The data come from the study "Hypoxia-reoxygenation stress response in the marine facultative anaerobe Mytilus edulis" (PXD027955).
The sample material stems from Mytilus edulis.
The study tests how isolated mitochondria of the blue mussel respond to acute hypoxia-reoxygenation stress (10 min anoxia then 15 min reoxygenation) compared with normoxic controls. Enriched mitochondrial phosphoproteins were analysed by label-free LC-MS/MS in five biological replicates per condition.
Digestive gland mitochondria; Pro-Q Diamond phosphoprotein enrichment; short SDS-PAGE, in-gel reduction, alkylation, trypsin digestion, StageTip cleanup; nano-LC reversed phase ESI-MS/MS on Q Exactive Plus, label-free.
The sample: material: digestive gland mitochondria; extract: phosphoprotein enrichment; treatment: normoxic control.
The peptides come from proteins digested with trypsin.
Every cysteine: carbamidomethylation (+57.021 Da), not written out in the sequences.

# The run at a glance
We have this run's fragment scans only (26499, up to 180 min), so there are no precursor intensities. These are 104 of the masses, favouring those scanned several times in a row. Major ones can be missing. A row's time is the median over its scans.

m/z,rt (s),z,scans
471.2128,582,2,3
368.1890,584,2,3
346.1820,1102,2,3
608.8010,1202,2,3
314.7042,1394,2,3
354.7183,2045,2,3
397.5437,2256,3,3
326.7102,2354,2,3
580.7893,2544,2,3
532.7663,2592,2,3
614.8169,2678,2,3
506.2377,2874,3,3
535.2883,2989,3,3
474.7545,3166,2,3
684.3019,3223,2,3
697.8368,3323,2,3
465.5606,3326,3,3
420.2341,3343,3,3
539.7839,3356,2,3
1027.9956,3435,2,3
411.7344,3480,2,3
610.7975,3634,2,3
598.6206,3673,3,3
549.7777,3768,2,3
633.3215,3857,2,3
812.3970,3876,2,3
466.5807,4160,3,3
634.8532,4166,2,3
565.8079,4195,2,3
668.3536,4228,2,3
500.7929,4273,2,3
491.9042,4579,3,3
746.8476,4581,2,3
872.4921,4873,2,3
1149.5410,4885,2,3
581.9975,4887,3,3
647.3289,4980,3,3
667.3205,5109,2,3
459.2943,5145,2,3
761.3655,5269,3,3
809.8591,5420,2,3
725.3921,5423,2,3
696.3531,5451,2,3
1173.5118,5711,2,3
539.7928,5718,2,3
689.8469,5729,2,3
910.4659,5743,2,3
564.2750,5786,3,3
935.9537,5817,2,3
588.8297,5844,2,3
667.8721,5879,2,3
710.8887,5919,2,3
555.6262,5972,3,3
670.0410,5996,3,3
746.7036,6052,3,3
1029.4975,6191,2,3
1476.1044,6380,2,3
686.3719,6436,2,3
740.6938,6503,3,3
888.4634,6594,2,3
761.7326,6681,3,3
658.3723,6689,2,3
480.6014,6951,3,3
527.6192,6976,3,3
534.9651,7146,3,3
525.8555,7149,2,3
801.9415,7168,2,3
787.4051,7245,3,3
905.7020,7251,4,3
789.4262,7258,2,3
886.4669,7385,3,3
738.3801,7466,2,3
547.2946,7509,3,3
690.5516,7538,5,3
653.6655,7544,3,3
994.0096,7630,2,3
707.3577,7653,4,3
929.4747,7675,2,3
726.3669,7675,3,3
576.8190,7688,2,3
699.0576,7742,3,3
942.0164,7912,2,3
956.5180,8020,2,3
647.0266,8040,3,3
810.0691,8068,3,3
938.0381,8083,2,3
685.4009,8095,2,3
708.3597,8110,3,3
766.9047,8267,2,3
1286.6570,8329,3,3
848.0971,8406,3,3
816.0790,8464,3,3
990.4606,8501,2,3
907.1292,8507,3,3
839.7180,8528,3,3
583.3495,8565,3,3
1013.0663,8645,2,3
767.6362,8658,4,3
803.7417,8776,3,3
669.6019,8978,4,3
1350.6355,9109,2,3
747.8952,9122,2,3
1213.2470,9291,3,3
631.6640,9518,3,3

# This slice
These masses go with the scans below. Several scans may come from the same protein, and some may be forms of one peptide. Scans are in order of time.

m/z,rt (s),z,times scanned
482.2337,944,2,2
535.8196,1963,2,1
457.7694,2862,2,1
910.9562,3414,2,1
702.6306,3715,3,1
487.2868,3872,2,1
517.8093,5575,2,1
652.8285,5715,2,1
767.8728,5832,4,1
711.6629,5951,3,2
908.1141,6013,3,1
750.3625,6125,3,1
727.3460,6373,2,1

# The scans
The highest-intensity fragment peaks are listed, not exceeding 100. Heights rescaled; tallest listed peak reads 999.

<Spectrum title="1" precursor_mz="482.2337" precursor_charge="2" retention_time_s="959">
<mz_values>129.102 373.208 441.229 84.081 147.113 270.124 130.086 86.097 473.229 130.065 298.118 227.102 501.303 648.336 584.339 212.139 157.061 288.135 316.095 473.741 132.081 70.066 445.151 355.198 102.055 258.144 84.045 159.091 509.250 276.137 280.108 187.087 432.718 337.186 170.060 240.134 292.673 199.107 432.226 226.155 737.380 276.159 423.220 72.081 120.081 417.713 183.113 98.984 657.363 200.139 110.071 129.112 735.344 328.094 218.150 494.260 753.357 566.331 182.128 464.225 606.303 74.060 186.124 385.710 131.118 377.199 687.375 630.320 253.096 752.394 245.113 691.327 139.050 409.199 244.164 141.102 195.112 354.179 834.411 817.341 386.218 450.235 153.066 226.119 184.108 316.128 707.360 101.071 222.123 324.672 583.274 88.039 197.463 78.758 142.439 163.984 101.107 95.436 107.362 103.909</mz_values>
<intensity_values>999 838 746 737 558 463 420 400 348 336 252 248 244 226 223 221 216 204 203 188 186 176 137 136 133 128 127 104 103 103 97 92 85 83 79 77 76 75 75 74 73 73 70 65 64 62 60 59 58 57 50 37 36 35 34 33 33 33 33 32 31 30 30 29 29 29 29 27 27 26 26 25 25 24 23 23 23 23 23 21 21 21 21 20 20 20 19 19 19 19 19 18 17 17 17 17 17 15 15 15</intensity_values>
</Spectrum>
Putative peptide: EWM[+15.9949]KPEK
Probability: 0.99
Labelled peaks:
| m/z | ion |
|---|---|
| 70.066 | imm. P |
| 84.045 | imm. E-H2O |
| 84.081 | imm. K-NH3 |
| 101.107 | imm. K |
| 102.055 | a1+ |
| 129.102 | y1-H2O+ |
| 130.086 | y1-NH3+ |
| 147.113 | y1+ |
| 159.091 | imm. W |
| 258.144 | y2-H2O+ |
| 276.159 | y2+ |
| 288.135 | a2+ |
| 292.673 | y5-CH4SO++ |
| 298.118 | b2-H2O+ |
| 316.128 | b2+ |
| 324.672 | y5++ |
| 355.198 | y3-H2O+ |
| 373.208 | y3+ |
| 385.710 | y6-CH4SO++ |
| 409.199 | y6-NH3++ |
| 417.713 | y6++ |
| 445.151 | b3-H2O+ |
| 450.235 | precursor-CH4SO++ |
| 473.229 | precursor-H2O++ |
| 501.303 | y4+ |
| 584.339 | y5-CH4SO+ |
| 630.320 | y5-H2O+ |
| 648.336 | y5+ |
| 753.357 | b6-CH4SO+ |
| 834.411 | y6+ |

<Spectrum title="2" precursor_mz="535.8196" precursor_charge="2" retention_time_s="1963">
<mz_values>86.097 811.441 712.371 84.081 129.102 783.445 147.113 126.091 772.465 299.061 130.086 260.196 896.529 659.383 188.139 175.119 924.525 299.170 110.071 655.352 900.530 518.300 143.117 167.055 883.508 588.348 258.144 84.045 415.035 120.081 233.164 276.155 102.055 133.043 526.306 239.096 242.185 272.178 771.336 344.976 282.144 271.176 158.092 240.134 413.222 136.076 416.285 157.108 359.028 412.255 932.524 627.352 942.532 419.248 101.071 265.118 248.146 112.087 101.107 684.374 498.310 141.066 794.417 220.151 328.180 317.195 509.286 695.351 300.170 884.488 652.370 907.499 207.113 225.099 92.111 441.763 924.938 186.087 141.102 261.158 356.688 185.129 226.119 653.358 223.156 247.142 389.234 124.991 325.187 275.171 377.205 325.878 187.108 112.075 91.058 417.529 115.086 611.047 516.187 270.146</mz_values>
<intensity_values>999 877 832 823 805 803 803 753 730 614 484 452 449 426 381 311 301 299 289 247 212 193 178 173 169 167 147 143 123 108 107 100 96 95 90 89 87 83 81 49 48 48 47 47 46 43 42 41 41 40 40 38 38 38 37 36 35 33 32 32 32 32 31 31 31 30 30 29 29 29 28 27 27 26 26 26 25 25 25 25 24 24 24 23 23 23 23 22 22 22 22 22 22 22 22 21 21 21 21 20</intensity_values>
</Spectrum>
Putative peptide: RQQLEGVLK
Probability: 0.99
Labelled peaks:
| m/z | ion |
|---|---|
| 84.045 | imm. E-H2O |
| 84.081 | imm. K-NH3 |
| 86.097 | imm. L/I |
| 101.071 | imm. Q |
| 101.107 | imm. K |
| 102.055 | imm. E |
| 112.087 | imm. R-NH3 |
| 129.102 | y1-H2O+ |
| 130.086 | y1-NH3+ |
| 147.113 | y1+ |
| 242.185 | y2-H2O+ |
| 260.196 | y2+ |
| 328.180 | b5++ |
| 356.688 | b6++ |
| 413.222 | b3+ |
| 416.285 | y4+ |
| 498.310 | a4+ |
| 509.286 | b4-NH3+ |
| 526.306 | b4+ |
| 627.352 | a5+ |
| 655.352 | b5+ |
| 684.374 | a6+ |
| 695.351 | b6-NH3+ |
| 712.371 | b6+ |
| 783.445 | a7+ |
| 794.417 | b7-NH3+ |
| 811.441 | b7+ |
| 896.529 | y8-H2O+ |
| 907.499 | b8-NH3+ |
| 924.525 | b8+ |

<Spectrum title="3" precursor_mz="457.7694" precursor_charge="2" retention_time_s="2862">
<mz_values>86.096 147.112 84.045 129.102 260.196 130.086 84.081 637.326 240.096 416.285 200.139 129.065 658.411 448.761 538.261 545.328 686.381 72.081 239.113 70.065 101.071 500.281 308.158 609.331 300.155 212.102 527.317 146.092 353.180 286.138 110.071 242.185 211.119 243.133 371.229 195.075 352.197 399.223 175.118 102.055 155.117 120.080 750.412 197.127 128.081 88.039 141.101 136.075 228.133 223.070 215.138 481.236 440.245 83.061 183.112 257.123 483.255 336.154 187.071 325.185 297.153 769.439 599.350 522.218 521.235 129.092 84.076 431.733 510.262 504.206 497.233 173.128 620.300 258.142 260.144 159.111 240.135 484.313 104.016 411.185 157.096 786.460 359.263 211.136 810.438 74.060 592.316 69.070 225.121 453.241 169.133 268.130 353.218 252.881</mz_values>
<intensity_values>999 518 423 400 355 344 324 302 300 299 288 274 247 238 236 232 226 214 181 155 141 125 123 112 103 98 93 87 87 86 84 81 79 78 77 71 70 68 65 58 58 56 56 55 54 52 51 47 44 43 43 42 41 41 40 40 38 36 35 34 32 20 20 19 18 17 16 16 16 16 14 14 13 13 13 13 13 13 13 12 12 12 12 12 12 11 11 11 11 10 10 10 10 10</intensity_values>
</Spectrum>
Relative to scan 2, the neutral mass is about 156.10 Da lighter. Recurring here: that scan's y1+, y2+ and y4+. Shifted by that mass: scan 2's b3+ to 257.123 (b2+ here).
Putative peptide: QQLEGVLK
Probability: 0.99
Labelled peaks:
| m/z | ion |
|---|---|
| 72.081 | imm. V |
| 84.045 | imm. E-H2O |
| 84.081 | imm. K-NH3 |
| 86.096 | imm. L/I |
| 101.071 | a1+ |
| 102.055 | imm. E |
| 129.102 | y1-H2O+ |
| 130.086 | y1-NH3+ |
| 147.112 | y1+ |
| 157.096 | GV internal |
| 187.071 | EG internal |
| 215.138 | LE-CO internal |
| 225.121 | LE-H2O internal |
| 239.113 | b2-H2O+ |
| 240.096 | b2-NH3+ |
| 242.185 | y2-H2O+ |
| 243.133 | LE internal |
| 257.123 | b2+ |
| 260.196 | y2+ |
| 268.130 | EGV-H2O internal |
| 286.138 | EGV internal |
| 300.155 | LEG internal |
| 352.197 | b3-H2O+ |
| 353.180 | b3-NH3+ |
| 359.263 | y3+ |
| 399.223 | LEGV internal |
| 416.285 | y4+ |
| 448.761 | precursor-H2O++ |
| 481.236 | b4-H2O+ |
| 527.317 | y5-H2O+ |
| 538.261 | b5-H2O+ |
| 545.328 | y5+ |
| 637.326 | b6-H2O+ |
| 658.411 | y6+ |
| 750.412 | b7-H2O+ |
| 769.439 | y7-NH3+ |

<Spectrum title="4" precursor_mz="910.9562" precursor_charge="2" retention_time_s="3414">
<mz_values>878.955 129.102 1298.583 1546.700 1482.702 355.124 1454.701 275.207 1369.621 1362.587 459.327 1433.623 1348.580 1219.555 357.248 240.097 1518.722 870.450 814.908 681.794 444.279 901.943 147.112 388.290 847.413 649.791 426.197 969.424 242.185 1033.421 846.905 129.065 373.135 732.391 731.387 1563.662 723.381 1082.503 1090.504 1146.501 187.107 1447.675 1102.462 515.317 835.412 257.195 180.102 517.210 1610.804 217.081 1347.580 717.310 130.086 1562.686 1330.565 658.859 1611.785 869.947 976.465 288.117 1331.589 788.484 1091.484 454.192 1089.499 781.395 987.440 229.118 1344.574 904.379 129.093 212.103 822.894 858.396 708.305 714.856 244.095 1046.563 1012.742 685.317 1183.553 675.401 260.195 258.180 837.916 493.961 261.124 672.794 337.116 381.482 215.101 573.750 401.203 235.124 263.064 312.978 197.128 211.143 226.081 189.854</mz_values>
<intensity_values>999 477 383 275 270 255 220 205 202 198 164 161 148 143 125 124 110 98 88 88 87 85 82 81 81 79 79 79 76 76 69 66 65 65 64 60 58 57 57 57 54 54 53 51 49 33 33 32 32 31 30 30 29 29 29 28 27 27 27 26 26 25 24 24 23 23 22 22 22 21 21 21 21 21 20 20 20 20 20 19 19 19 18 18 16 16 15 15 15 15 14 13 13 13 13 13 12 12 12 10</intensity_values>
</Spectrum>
Putative peptide: LM[+15.9949]DENREEITDALKK
Probability: 0.99
Labelled peaks:
| m/z | ion |
|---|---|
| 129.102 | y1-H2O+ |
| 130.086 | y1-NH3+ |
| 147.112 | y1+ |
| 197.128 | b2-CH4SO+ |
| 257.195 | y2-H2O+ |
| 258.180 | y2-NH3+ |
| 261.124 | b2+ |
| 275.207 | y2+ |
| 288.117 | TDA internal |
| 388.290 | y3+ |
| 401.203 | ITDA internal |
| 459.327 | y4+ |
| 517.210 | b8++ |
| 573.750 | b9++ |
| 658.859 | y11++ |
| 672.794 | b11-H2O++ |
| 675.401 | y6+ |
| 681.794 | b11++ |
| 708.305 | b12-H2O++ |
| 717.310 | b12++ |
| 723.381 | y12++ |
| 788.484 | y7+ |
| 878.955 | precursor-CH4SO++ |
| 901.943 | precursor-H2O++ |
| 904.379 | b7+ |
| 969.424 | b8-CH4SO+ |
| 1033.421 | b8+ |
| 1046.563 | y9+ |
| 1082.503 | b9-CH4SO+ |
| 1146.501 | b9+ |
| 1183.553 | b10-CH4SO+ |
| 1298.583 | b11-CH4SO+ |
| 1344.574 | b11-H2O+ |
| 1362.587 | b11+ |
| 1369.621 | b12-CH4SO+ |
| 1433.623 | b12+ |
| 1482.702 | b13-CH4SO+ |
| 1546.700 | b13+ |
| 1610.804 | b14-CH4SO+ |

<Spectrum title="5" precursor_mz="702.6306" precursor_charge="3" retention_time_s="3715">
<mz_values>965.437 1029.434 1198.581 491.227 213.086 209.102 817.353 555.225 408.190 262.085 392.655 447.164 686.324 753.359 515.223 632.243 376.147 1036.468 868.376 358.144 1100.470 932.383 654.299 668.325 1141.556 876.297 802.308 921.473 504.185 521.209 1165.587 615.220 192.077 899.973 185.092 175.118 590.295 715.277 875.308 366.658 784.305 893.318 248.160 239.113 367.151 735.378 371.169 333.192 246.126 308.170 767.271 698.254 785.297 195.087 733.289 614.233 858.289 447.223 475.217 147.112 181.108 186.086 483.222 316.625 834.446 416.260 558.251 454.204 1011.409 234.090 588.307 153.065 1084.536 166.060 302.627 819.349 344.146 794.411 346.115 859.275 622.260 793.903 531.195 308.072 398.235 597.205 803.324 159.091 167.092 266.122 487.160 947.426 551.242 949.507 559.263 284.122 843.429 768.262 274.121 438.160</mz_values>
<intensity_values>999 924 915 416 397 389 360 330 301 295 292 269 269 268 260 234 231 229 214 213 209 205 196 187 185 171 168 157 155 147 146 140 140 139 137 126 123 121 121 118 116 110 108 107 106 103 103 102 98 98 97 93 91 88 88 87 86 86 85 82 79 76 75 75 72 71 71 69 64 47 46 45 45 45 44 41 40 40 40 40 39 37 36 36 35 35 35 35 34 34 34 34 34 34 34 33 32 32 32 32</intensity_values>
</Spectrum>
Putative peptide: TCNAGQTCIAPDYVM[+15.9949]CTK
Probability: 0.99
Labelled peaks:
| m/z | ion |
|---|---|
| 147.112 | y1+ |
| 234.090 | a2+ |
| 248.160 | y2+ |
| 262.085 | b2+ |
| 284.122 | APD internal |
| 346.115 | CNA internal |
| 371.169 | NAGQ internal |
| 376.147 | PDY internal |
| 408.190 | y3+ |
| 447.164 | b4+ |
| 475.217 | PDYV internal |
| 483.222 | y8-CH4SO++ |
| 487.160 | b5-NH3+ |
| 491.227 | y4-CH4SO+ |
| 504.185 | b5+ |
| 515.223 | y8++ |
| 555.225 | y4+ |
| 590.295 | y5-CH4SO+ |
| 614.233 | b6-H2O+ |
| 615.220 | b6-NH3+ |
| 632.243 | b6+ |
| 715.277 | b7-H2O+ |
| 733.289 | b7+ |
| 753.359 | y6-CH4SO+ |
| 817.353 | y6+ |
| 875.308 | b8-H2O+ |
| 876.297 | b8-NH3+ |
| 893.318 | b8+ |
| 932.383 | y7+ |
| 965.437 | y8-CH4SO+ |
| 1029.434 | y8+ |
| 1036.468 | y9-CH4SO+ |
| 1100.470 | y9+ |

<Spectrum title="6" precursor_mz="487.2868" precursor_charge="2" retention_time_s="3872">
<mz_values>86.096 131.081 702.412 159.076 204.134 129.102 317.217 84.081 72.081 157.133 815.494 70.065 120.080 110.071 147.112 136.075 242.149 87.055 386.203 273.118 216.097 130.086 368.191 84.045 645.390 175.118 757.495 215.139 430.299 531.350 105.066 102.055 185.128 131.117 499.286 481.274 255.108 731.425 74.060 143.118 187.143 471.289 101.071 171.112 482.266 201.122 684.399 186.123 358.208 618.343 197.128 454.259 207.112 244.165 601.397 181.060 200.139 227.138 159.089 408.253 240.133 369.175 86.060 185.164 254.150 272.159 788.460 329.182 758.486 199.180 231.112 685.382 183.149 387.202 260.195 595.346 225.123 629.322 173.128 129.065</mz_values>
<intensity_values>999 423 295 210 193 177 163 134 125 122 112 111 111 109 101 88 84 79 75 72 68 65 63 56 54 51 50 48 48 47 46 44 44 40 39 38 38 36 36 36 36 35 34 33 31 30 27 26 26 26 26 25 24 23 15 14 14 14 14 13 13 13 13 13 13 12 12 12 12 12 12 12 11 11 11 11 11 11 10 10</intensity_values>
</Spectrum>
Putative peptide: SALGNTLLGK
Probability: 0.99
Labelled peaks:
| m/z | ion |
|---|---|
| 74.060 | imm. T |
| 84.081 | imm. K-NH3 |
| 86.096 | imm. L/I |
| 87.055 | imm. N |
| 129.102 | y1-H2O+ |
| 130.086 | y1-NH3+ |
| 131.081 | a2+ |
| 143.118 | LG-CO internal |
| 147.112 | y1+ |
| 157.133 | AL-CO internal |
| 159.076 | b2+ |
| 171.112 | LG internal |
| 185.128 | AL internal |
| 186.123 | y2-H2O+ |
| 187.143 | TL-CO internal |
| 197.128 | TL-H2O internal |
| 204.134 | y2+ |
| 215.139 | TL internal |
| 216.097 | NT internal |
| 242.149 | ALG internal |
| 244.165 | a3+ |
| 254.150 | b3-H2O+ |
| 255.108 | GNT-H2O internal |
| 272.159 | b3+ |
| 273.118 | GNT internal |
| 317.217 | y3+ |
| 329.182 | b4+ |
| 386.203 | LGNT internal |
| 408.253 | y8++ |
| 430.299 | y4+ |
| 531.350 | y5+ |
| 645.390 | y6+ |
| 684.399 | y7-H2O+ |
| 685.382 | y7-NH3+ |
| 702.412 | y7+ |
| 815.494 | y8+ |

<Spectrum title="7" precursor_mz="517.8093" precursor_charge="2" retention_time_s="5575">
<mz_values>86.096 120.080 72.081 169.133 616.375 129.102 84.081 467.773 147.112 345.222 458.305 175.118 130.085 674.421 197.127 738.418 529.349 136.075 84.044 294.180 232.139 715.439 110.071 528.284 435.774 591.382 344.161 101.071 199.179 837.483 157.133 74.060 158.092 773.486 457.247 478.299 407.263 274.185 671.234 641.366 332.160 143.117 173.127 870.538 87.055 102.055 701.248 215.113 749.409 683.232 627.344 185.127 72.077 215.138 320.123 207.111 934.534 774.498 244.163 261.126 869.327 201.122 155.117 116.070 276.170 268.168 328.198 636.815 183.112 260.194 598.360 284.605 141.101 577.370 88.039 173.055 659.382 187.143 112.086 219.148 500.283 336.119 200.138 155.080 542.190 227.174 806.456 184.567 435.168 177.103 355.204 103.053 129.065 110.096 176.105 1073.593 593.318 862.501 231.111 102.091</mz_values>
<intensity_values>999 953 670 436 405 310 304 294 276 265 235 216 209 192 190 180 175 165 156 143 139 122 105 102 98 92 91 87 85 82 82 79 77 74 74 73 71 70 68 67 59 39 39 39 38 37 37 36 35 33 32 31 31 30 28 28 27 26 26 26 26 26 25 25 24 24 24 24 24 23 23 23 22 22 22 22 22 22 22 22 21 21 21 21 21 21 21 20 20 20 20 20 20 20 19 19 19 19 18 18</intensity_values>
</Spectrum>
Putative peptide: VPVM[+15.9949]LALFK via the M+1 peak
Probability: 0.99
Labelled peaks:
| m/z | ion |
|---|---|
| 72.081 | imm. V |
| 84.081 | imm. K-NH3 |
| 86.096 | imm. L/I |
| 120.080 | imm. F |
| 129.102 | y1-H2O+ |
| 130.085 | y1-NH3+ |
| 147.112 | y1+ |
| 157.133 | LA-CO internal |
| 169.133 | a2+ |
| 185.127 | LA internal |
| 197.127 | b2+ |
| 261.126 | M[+15.9949]L internal |
| 276.170 | y2-H2O+ |
| 294.180 | y2+ |
| 332.160 | M[+15.9949]LA internal |
| 344.161 | PVM[+15.9949] internal |
| 407.263 | y3+ |
| 435.774 | y8-CH4SO++ |
| 457.247 | PVM[+15.9949]L internal |
| 467.773 | y8++ |
| 478.299 | y4+ |
| 528.284 | PVM[+15.9949]LA internal |
| 591.382 | y5+ |
| 627.344 | b6+ |
| 641.366 | PVM[+15.9949]LAL internal |
| 674.421 | y6-CH4SO+ |
| 738.418 | y6+ |
| 773.486 | y7-CH4SO+ |
| 837.483 | y7+ |
| 870.538 | y8-CH4SO+ |
| 934.534 | y8+ |

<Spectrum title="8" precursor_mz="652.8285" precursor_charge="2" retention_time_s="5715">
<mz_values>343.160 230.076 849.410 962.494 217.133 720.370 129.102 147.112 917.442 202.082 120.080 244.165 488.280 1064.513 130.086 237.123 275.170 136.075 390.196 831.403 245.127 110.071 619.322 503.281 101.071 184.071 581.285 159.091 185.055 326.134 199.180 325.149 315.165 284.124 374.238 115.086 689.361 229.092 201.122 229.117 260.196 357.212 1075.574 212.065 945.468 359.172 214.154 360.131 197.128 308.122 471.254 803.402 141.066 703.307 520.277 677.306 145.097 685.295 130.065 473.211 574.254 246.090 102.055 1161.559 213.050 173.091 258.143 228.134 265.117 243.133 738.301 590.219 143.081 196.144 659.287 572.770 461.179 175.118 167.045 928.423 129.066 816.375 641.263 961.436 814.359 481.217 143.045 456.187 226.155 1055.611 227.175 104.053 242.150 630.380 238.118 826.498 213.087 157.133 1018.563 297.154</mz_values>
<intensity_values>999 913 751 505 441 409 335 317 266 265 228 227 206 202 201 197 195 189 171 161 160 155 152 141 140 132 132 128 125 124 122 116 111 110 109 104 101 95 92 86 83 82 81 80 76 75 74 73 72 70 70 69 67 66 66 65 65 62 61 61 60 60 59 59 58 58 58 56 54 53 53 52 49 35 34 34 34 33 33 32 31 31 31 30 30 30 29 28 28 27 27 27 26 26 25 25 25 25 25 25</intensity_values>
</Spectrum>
Putative peptide: NDLIETMNNLK
Probability: 0.99
Labelled peaks:
| m/z | ion |
|---|---|
| 102.055 | imm. E |
| 104.053 | imm. M |
| 129.102 | y1-H2O+ |
| 130.086 | y1-NH3+ |
| 147.112 | y1+ |
| 199.180 | LI-CO internal |
| 201.122 | DL-CO internal |
| 202.082 | a2+ |
| 212.065 | b2-H2O+ |
| 213.050 | b2-NH3+ |
| 227.175 | LI internal |
| 228.134 | NL internal |
| 229.092 | NN internal |
| 229.117 | DL internal |
| 230.076 | b2+ |
| 243.133 | IE internal |
| 246.090 | MN internal |
| 260.196 | y2+ |
| 315.165 | a3+ |
| 325.149 | b3-H2O+ |
| 326.134 | b3-NH3+ |
| 343.160 | b3+ |
| 357.212 | y3-NH3+ |
| 360.131 | MNN internal |
| 374.238 | y3+ |
| 461.179 | TMNN internal |
| 471.254 | y4-NH3+ |
| 488.280 | y4+ |
| 619.322 | y5+ |
| 720.370 | y6+ |
| 831.403 | y7-H2O+ |
| 849.410 | y7+ |
| 945.468 | y8-NH3+ |
| 962.494 | y8+ |
| 1075.574 | y9+ |
Further peaks fit a co-eluting peptide: AAPFNNWLDGAK (2+, m/z 652.33): b2+ 143.081, y3+ 275.170, y4+ 390.196, y5+ 503.281, y6+ 689.361, y7+ 803.402, y8+ 917.442, y9+ 1064.513, y10+ 1161.559

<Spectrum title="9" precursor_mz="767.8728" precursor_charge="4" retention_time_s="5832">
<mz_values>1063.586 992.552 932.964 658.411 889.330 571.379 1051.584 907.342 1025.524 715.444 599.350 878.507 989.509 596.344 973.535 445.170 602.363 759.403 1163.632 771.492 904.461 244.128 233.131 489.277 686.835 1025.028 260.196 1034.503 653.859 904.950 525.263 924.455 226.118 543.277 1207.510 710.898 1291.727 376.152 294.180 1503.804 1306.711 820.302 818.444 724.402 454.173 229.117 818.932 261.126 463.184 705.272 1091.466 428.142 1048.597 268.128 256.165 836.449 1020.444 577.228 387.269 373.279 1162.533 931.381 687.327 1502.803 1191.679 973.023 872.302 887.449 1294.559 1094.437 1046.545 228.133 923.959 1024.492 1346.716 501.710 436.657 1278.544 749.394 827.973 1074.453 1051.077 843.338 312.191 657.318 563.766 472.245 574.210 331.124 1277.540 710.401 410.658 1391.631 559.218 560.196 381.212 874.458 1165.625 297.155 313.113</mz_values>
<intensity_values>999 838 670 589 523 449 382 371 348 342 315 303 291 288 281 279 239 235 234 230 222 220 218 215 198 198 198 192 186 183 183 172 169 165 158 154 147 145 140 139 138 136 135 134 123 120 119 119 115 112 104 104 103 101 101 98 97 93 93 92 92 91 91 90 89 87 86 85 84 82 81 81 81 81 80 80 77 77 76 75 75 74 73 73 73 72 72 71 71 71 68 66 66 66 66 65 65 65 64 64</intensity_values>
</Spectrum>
Putative peptide: M[+15.9949]IDSNQDSIAIGGDTNEKDNYISPTILK
Probability: 0.99
Labelled peaks:
| m/z | ion |
|---|---|
| 228.133 | IGG internal |
| 233.131 | a2+ |
| 260.196 | y2+ |
| 261.126 | b2+ |
| 294.180 | PTI-H2O internal |
| 312.191 | PTI internal |
| 313.113 | QDS-H2O internal |
| 331.124 | QDS internal |
| 373.279 | y3+ |
| 376.152 | b3+ |
| 445.170 | b4-H2O+ |
| 463.184 | b4+ |
| 559.218 | b5-H2O+ |
| 560.196 | b5-NH3+ |
| 571.379 | y5+ |
| 577.228 | b5+ |
| 658.411 | y6+ |
| 759.403 | y13-NH3++ |
| 771.492 | y7+ |
| 820.302 | b7+ |
| 889.330 | b8-H2O+ |
| 904.461 | y16++ |
| 907.342 | b8+ |
| 923.959 | y17-H2O++ |
| 924.455 | y17-NH3++ |
| 932.964 | y17++ |
| 989.509 | y18++ |
| 1025.028 | y19++ |
| 1025.524 | y19++ M+1 |
| 1048.597 | y9+ |
| 1091.466 | b10+ |
| 1163.632 | y10+ |
| 1291.727 | y11+ |

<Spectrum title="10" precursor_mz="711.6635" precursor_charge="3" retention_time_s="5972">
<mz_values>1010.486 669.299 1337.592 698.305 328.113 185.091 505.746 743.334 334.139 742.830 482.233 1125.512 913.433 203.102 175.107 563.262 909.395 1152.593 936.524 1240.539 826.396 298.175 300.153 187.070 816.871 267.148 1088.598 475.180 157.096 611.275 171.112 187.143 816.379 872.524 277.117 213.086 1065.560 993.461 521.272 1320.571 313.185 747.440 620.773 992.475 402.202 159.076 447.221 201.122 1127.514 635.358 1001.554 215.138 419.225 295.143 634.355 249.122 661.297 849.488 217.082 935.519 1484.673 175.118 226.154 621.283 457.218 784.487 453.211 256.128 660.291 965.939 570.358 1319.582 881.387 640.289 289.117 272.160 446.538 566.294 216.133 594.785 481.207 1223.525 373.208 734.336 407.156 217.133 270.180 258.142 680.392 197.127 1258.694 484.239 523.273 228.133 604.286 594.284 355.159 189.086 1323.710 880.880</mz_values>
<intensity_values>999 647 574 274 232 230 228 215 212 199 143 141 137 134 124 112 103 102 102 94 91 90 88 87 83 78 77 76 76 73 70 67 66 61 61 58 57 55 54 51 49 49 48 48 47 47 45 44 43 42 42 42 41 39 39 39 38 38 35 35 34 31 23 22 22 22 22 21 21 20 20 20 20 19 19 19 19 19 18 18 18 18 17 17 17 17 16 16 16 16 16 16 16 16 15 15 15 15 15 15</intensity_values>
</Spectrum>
Putative peptide: TTLGEFFPDDPSKSESYGR
Probability: 0.99
Labelled peaks:
| m/z | ion |
|---|---|
| 159.076 | GE-CO internal |
| 171.112 | LG internal |
| 175.107 | a2+ |
| 175.118 | y1+ |
| 185.091 | b2-H2O+ |
| 187.070 | GE internal |
| 187.143 | TL-CO internal |
| 189.086 | SE-CO internal |
| 197.127 | TL-H2O internal |
| 203.102 | b2+ |
| 213.086 | PD internal |
| 215.138 | TL internal |
| 216.133 | SK internal |
| 217.082 | SE internal |
| 249.122 | EF-CO internal |
| 267.148 | FF-CO internal |
| 272.160 | TLG internal |
| 277.117 | EF internal |
| 295.143 | FF internal |
| 298.175 | b3-H2O+ |
| 300.153 | LGE internal |
| 313.185 | PSK internal |
| 328.113 | PDD internal |
| 334.139 | GEF internal |
| 373.208 | b4+ |
| 447.221 | LGEF internal |
| 457.218 | y8++ |
| 475.180 | FPDD internal |
| 481.207 | GEFF internal |
| 482.233 | y4+ |
| 484.239 | b5-H2O+ |
| 505.746 | y9++ |
| 563.262 | y10++ |
| 611.275 | y5+ |
| 620.773 | y11++ |
| 640.289 | PDDPSK internal |
| 660.291 | y12-H2O++ |
| 669.299 | y12++ |
| 698.305 | y6+ |
| 742.830 | y13++ |
| 743.334 | y13++ M+1 |
| 826.396 | y7+ |
| 880.880 | y15++ |
| 881.387 | y15++ M+1 |
| 909.395 | y16++ |
| 913.433 | y8+ |
| 965.939 | y17++ |
| 992.475 | y9-H2O+ |
| 993.461 | y9-NH3+ |
| 1010.486 | y9+ |
| 1125.512 | y10+ |
| 1240.539 | y11+ |
| 1319.582 | y12-H2O+ |
| 1320.571 | y12-NH3+ |
| 1337.592 | y12+ |
Further peaks fit a co-eluting peptide: VGLSESTLLNM[+15.9949]LK (2+, m/z 710.89): b2+ 157.096, b3+ 270.180, y4+ 521.272, y5+ 634.355, y6+ 747.440, y8+ 935.519

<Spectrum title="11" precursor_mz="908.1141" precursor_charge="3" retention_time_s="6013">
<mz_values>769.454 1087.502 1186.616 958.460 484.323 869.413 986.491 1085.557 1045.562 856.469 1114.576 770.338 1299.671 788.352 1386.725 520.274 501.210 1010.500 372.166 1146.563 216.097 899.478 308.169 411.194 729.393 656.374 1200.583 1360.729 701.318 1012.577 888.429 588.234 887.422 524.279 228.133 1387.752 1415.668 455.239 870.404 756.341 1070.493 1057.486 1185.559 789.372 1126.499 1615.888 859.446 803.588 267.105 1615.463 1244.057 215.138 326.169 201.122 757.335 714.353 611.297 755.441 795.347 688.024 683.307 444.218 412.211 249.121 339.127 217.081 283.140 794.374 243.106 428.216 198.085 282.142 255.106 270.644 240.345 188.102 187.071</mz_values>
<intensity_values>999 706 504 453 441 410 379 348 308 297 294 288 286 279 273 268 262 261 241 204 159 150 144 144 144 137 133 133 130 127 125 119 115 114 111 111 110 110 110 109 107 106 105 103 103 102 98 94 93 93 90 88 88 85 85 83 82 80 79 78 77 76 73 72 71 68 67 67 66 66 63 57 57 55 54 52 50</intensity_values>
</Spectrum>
Putative peptide: unidentified

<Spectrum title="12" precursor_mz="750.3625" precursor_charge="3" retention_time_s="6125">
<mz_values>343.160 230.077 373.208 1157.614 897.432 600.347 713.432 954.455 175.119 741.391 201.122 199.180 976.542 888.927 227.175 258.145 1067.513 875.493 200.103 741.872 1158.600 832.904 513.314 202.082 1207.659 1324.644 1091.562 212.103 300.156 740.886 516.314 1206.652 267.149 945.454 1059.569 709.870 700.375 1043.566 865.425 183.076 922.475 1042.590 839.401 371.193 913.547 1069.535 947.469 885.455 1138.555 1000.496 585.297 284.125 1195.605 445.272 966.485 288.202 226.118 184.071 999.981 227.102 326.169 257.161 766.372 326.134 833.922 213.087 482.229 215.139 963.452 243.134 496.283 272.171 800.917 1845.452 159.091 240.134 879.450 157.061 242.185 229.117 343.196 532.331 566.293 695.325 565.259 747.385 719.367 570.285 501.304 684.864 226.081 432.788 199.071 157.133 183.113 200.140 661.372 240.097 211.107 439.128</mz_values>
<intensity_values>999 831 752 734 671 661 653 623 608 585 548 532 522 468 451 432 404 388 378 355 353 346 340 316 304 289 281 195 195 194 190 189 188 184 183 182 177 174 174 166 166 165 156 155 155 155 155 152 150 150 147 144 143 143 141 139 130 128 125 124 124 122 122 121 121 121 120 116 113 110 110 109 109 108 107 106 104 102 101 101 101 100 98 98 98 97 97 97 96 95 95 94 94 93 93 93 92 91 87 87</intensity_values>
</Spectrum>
Putative peptide: NDLIETMNNLKEWM[+15.9949]KPEK
Probability: 0.85
Other candidates: none of these (confidence 0.15)
Labelled peaks:
| m/z | ion |
|---|---|
| 159.091 | imm. W |
| 202.082 | a2+ |
| 230.077 | b2+ |
| 258.145 | y2-H2O+ |
| 326.134 | b3-NH3+ |
| 343.160 | b3+ |
| 373.208 | y3+ |
| 482.229 | y7++ |
| 501.304 | y4+ |
| 585.297 | b5+ |
| 832.904 | y13++ |
| 888.927 | y14-NH3++ |
| 897.432 | y14++ |
| 945.454 | y7-H2O+ |
| 963.452 | y7+ |
| 1091.562 | y8+ |

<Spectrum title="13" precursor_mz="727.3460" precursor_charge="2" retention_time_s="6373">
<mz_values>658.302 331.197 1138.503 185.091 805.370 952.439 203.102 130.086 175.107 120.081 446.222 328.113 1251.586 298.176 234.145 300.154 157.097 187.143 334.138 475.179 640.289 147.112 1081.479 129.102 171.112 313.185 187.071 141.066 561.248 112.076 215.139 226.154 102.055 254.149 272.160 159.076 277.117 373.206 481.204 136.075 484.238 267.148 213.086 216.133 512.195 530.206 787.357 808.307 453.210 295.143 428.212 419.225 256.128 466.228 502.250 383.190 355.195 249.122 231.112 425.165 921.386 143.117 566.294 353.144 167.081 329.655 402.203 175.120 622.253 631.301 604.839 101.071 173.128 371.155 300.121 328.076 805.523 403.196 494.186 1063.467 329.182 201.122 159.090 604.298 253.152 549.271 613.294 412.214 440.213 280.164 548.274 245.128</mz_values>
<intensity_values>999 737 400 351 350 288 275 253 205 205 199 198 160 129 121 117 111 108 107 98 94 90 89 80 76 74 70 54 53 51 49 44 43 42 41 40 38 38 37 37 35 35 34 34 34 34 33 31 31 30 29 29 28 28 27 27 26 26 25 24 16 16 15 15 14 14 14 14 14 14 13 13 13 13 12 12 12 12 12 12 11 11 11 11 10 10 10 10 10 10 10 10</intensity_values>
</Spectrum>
Compared with scan 10, this peptide measures about 679.29 Da lighter. The peaks in common include that scan's b2+ and b4+. Moved by the same mass: that scan's y8+ to 234.145 (y2+ here), y9+ to 331.197 (y3+ here), y10+ to 446.222 (y4+ here), y11+ to 561.248 (y5+ here), y12+ to 658.302 (y6+ here).
Putative peptide: TTLGEFFPDDPSK
Probability: 0.99
Labelled peaks:
| m/z | ion |
|---|---|
| 102.055 | imm. E |
| 120.081 | imm. F |
| 129.102 | y1-H2O+ |
| 130.086 | y1-NH3+ |
| 143.117 | LG-CO internal |
| 147.112 | y1+ |
| 159.076 | GE-CO internal |
| 171.112 | LG internal |
| 175.107 | a2+ |
| 185.091 | b2-H2O+ |
| 187.071 | GE internal |
| 187.143 | TL-CO internal |
| 203.102 | b2+ |
| 213.086 | PD internal |
| 215.139 | TL internal |
| 216.133 | y2-H2O+ |
| 234.145 | y2+ |
| 245.128 | FP internal |
| 249.122 | EF-CO internal |
| 254.149 | TLG-H2O internal |
| 267.148 | FF-CO internal |
| 272.160 | TLG internal |
| 277.117 | EF internal |
| 295.143 | FF internal |
| 298.176 | b3-H2O+ |
| 300.154 | LGE internal |
| 313.185 | y3-H2O+ |
| 328.113 | PDD internal |
| 329.655 | y6++ |
| 331.197 | y3+ |
| 334.138 | GEF internal |
| 355.195 | b4-H2O+ |
| 373.206 | b4+ |
| 425.165 | PDDP internal |
| 428.212 | y4-H2O+ |
| 446.222 | y4+ |
| 475.179 | FPDD internal |
| 481.204 | GEFF internal |
| 484.238 | b5-H2O+ |
| 502.250 | b5+ |
| 512.195 | PDDPS internal |
| 561.248 | y5+ |
| 631.301 | b6-H2O+ |
| 640.289 | y6-H2O+ |
| 658.302 | y6+ |
| 787.357 | y7-H2O+ |
| 805.370 | y7+ |
| 952.439 | y8+ |
| 1063.467 | y9-H2O+ |
| 1081.479 | y9+ |
| 1138.503 | y10+ |
| 1251.586 | y11+ |

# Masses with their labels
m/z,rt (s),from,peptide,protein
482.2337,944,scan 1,EWM[+15.9949]KPEK,Aldehyde dehydrogenase (A0A8S3PSQ1)
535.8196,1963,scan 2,RQQLEGVLK,Aldehyde dehydrogenase (A0A8S3PSQ1)
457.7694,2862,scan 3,QQLEGVLK,Aldehyde dehydrogenase (A0A8S3PSQ1)
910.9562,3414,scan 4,LM[+15.9949]DENREEITDALKK,Aldehyde dehydrogenase (A0A8S3PSQ1)
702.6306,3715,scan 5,TCNAGQTCIAPDYVM[+15.9949]CTK,Aldehyde dehydrogenase (A0A8S3PSQ1)
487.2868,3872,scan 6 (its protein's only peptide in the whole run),SALGNTLLGK,AIG1-type G domain-containing protein (A0A8S3S4R7) (rests on one peptide)
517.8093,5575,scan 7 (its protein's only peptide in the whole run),VPVM[+15.9949]LALFK via the M+1 peak,SEL1 (A0A8S3PQL9) (rests on one peptide)
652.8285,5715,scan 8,NDLIETMNNLK,Aldehyde dehydrogenase (A0A8S3PSQ1)
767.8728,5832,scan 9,M[+15.9949]IDSNQDSIAIGGDTNEKDNYISPTILK,Aldehyde dehydrogenase (A0A8S3PSQ1)
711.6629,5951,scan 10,TTLGEFFPDDPSKSESYGR,Aldehyde dehydrogenase (A0A8S3PSQ1)
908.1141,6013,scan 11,not assigned,-
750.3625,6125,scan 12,NDLIETMNNLKEWM[+15.9949]KPEK,Aldehyde dehydrogenase (A0A8S3PSQ1)
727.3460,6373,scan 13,TTLGEFFPDDPSK,Aldehyde dehydrogenase (A0A8S3PSQ1)

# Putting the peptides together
- Scans 1, 2, 3, 4, 5, 8, 9, 10, 12 and 13: 10 peptides of Aldehyde dehydrogenase (MEDL_233, A0A8S3PSQ1). These scans cover residues 27-50, 69-86, 276-293, 305-323 and 329-356 of its 532 residues.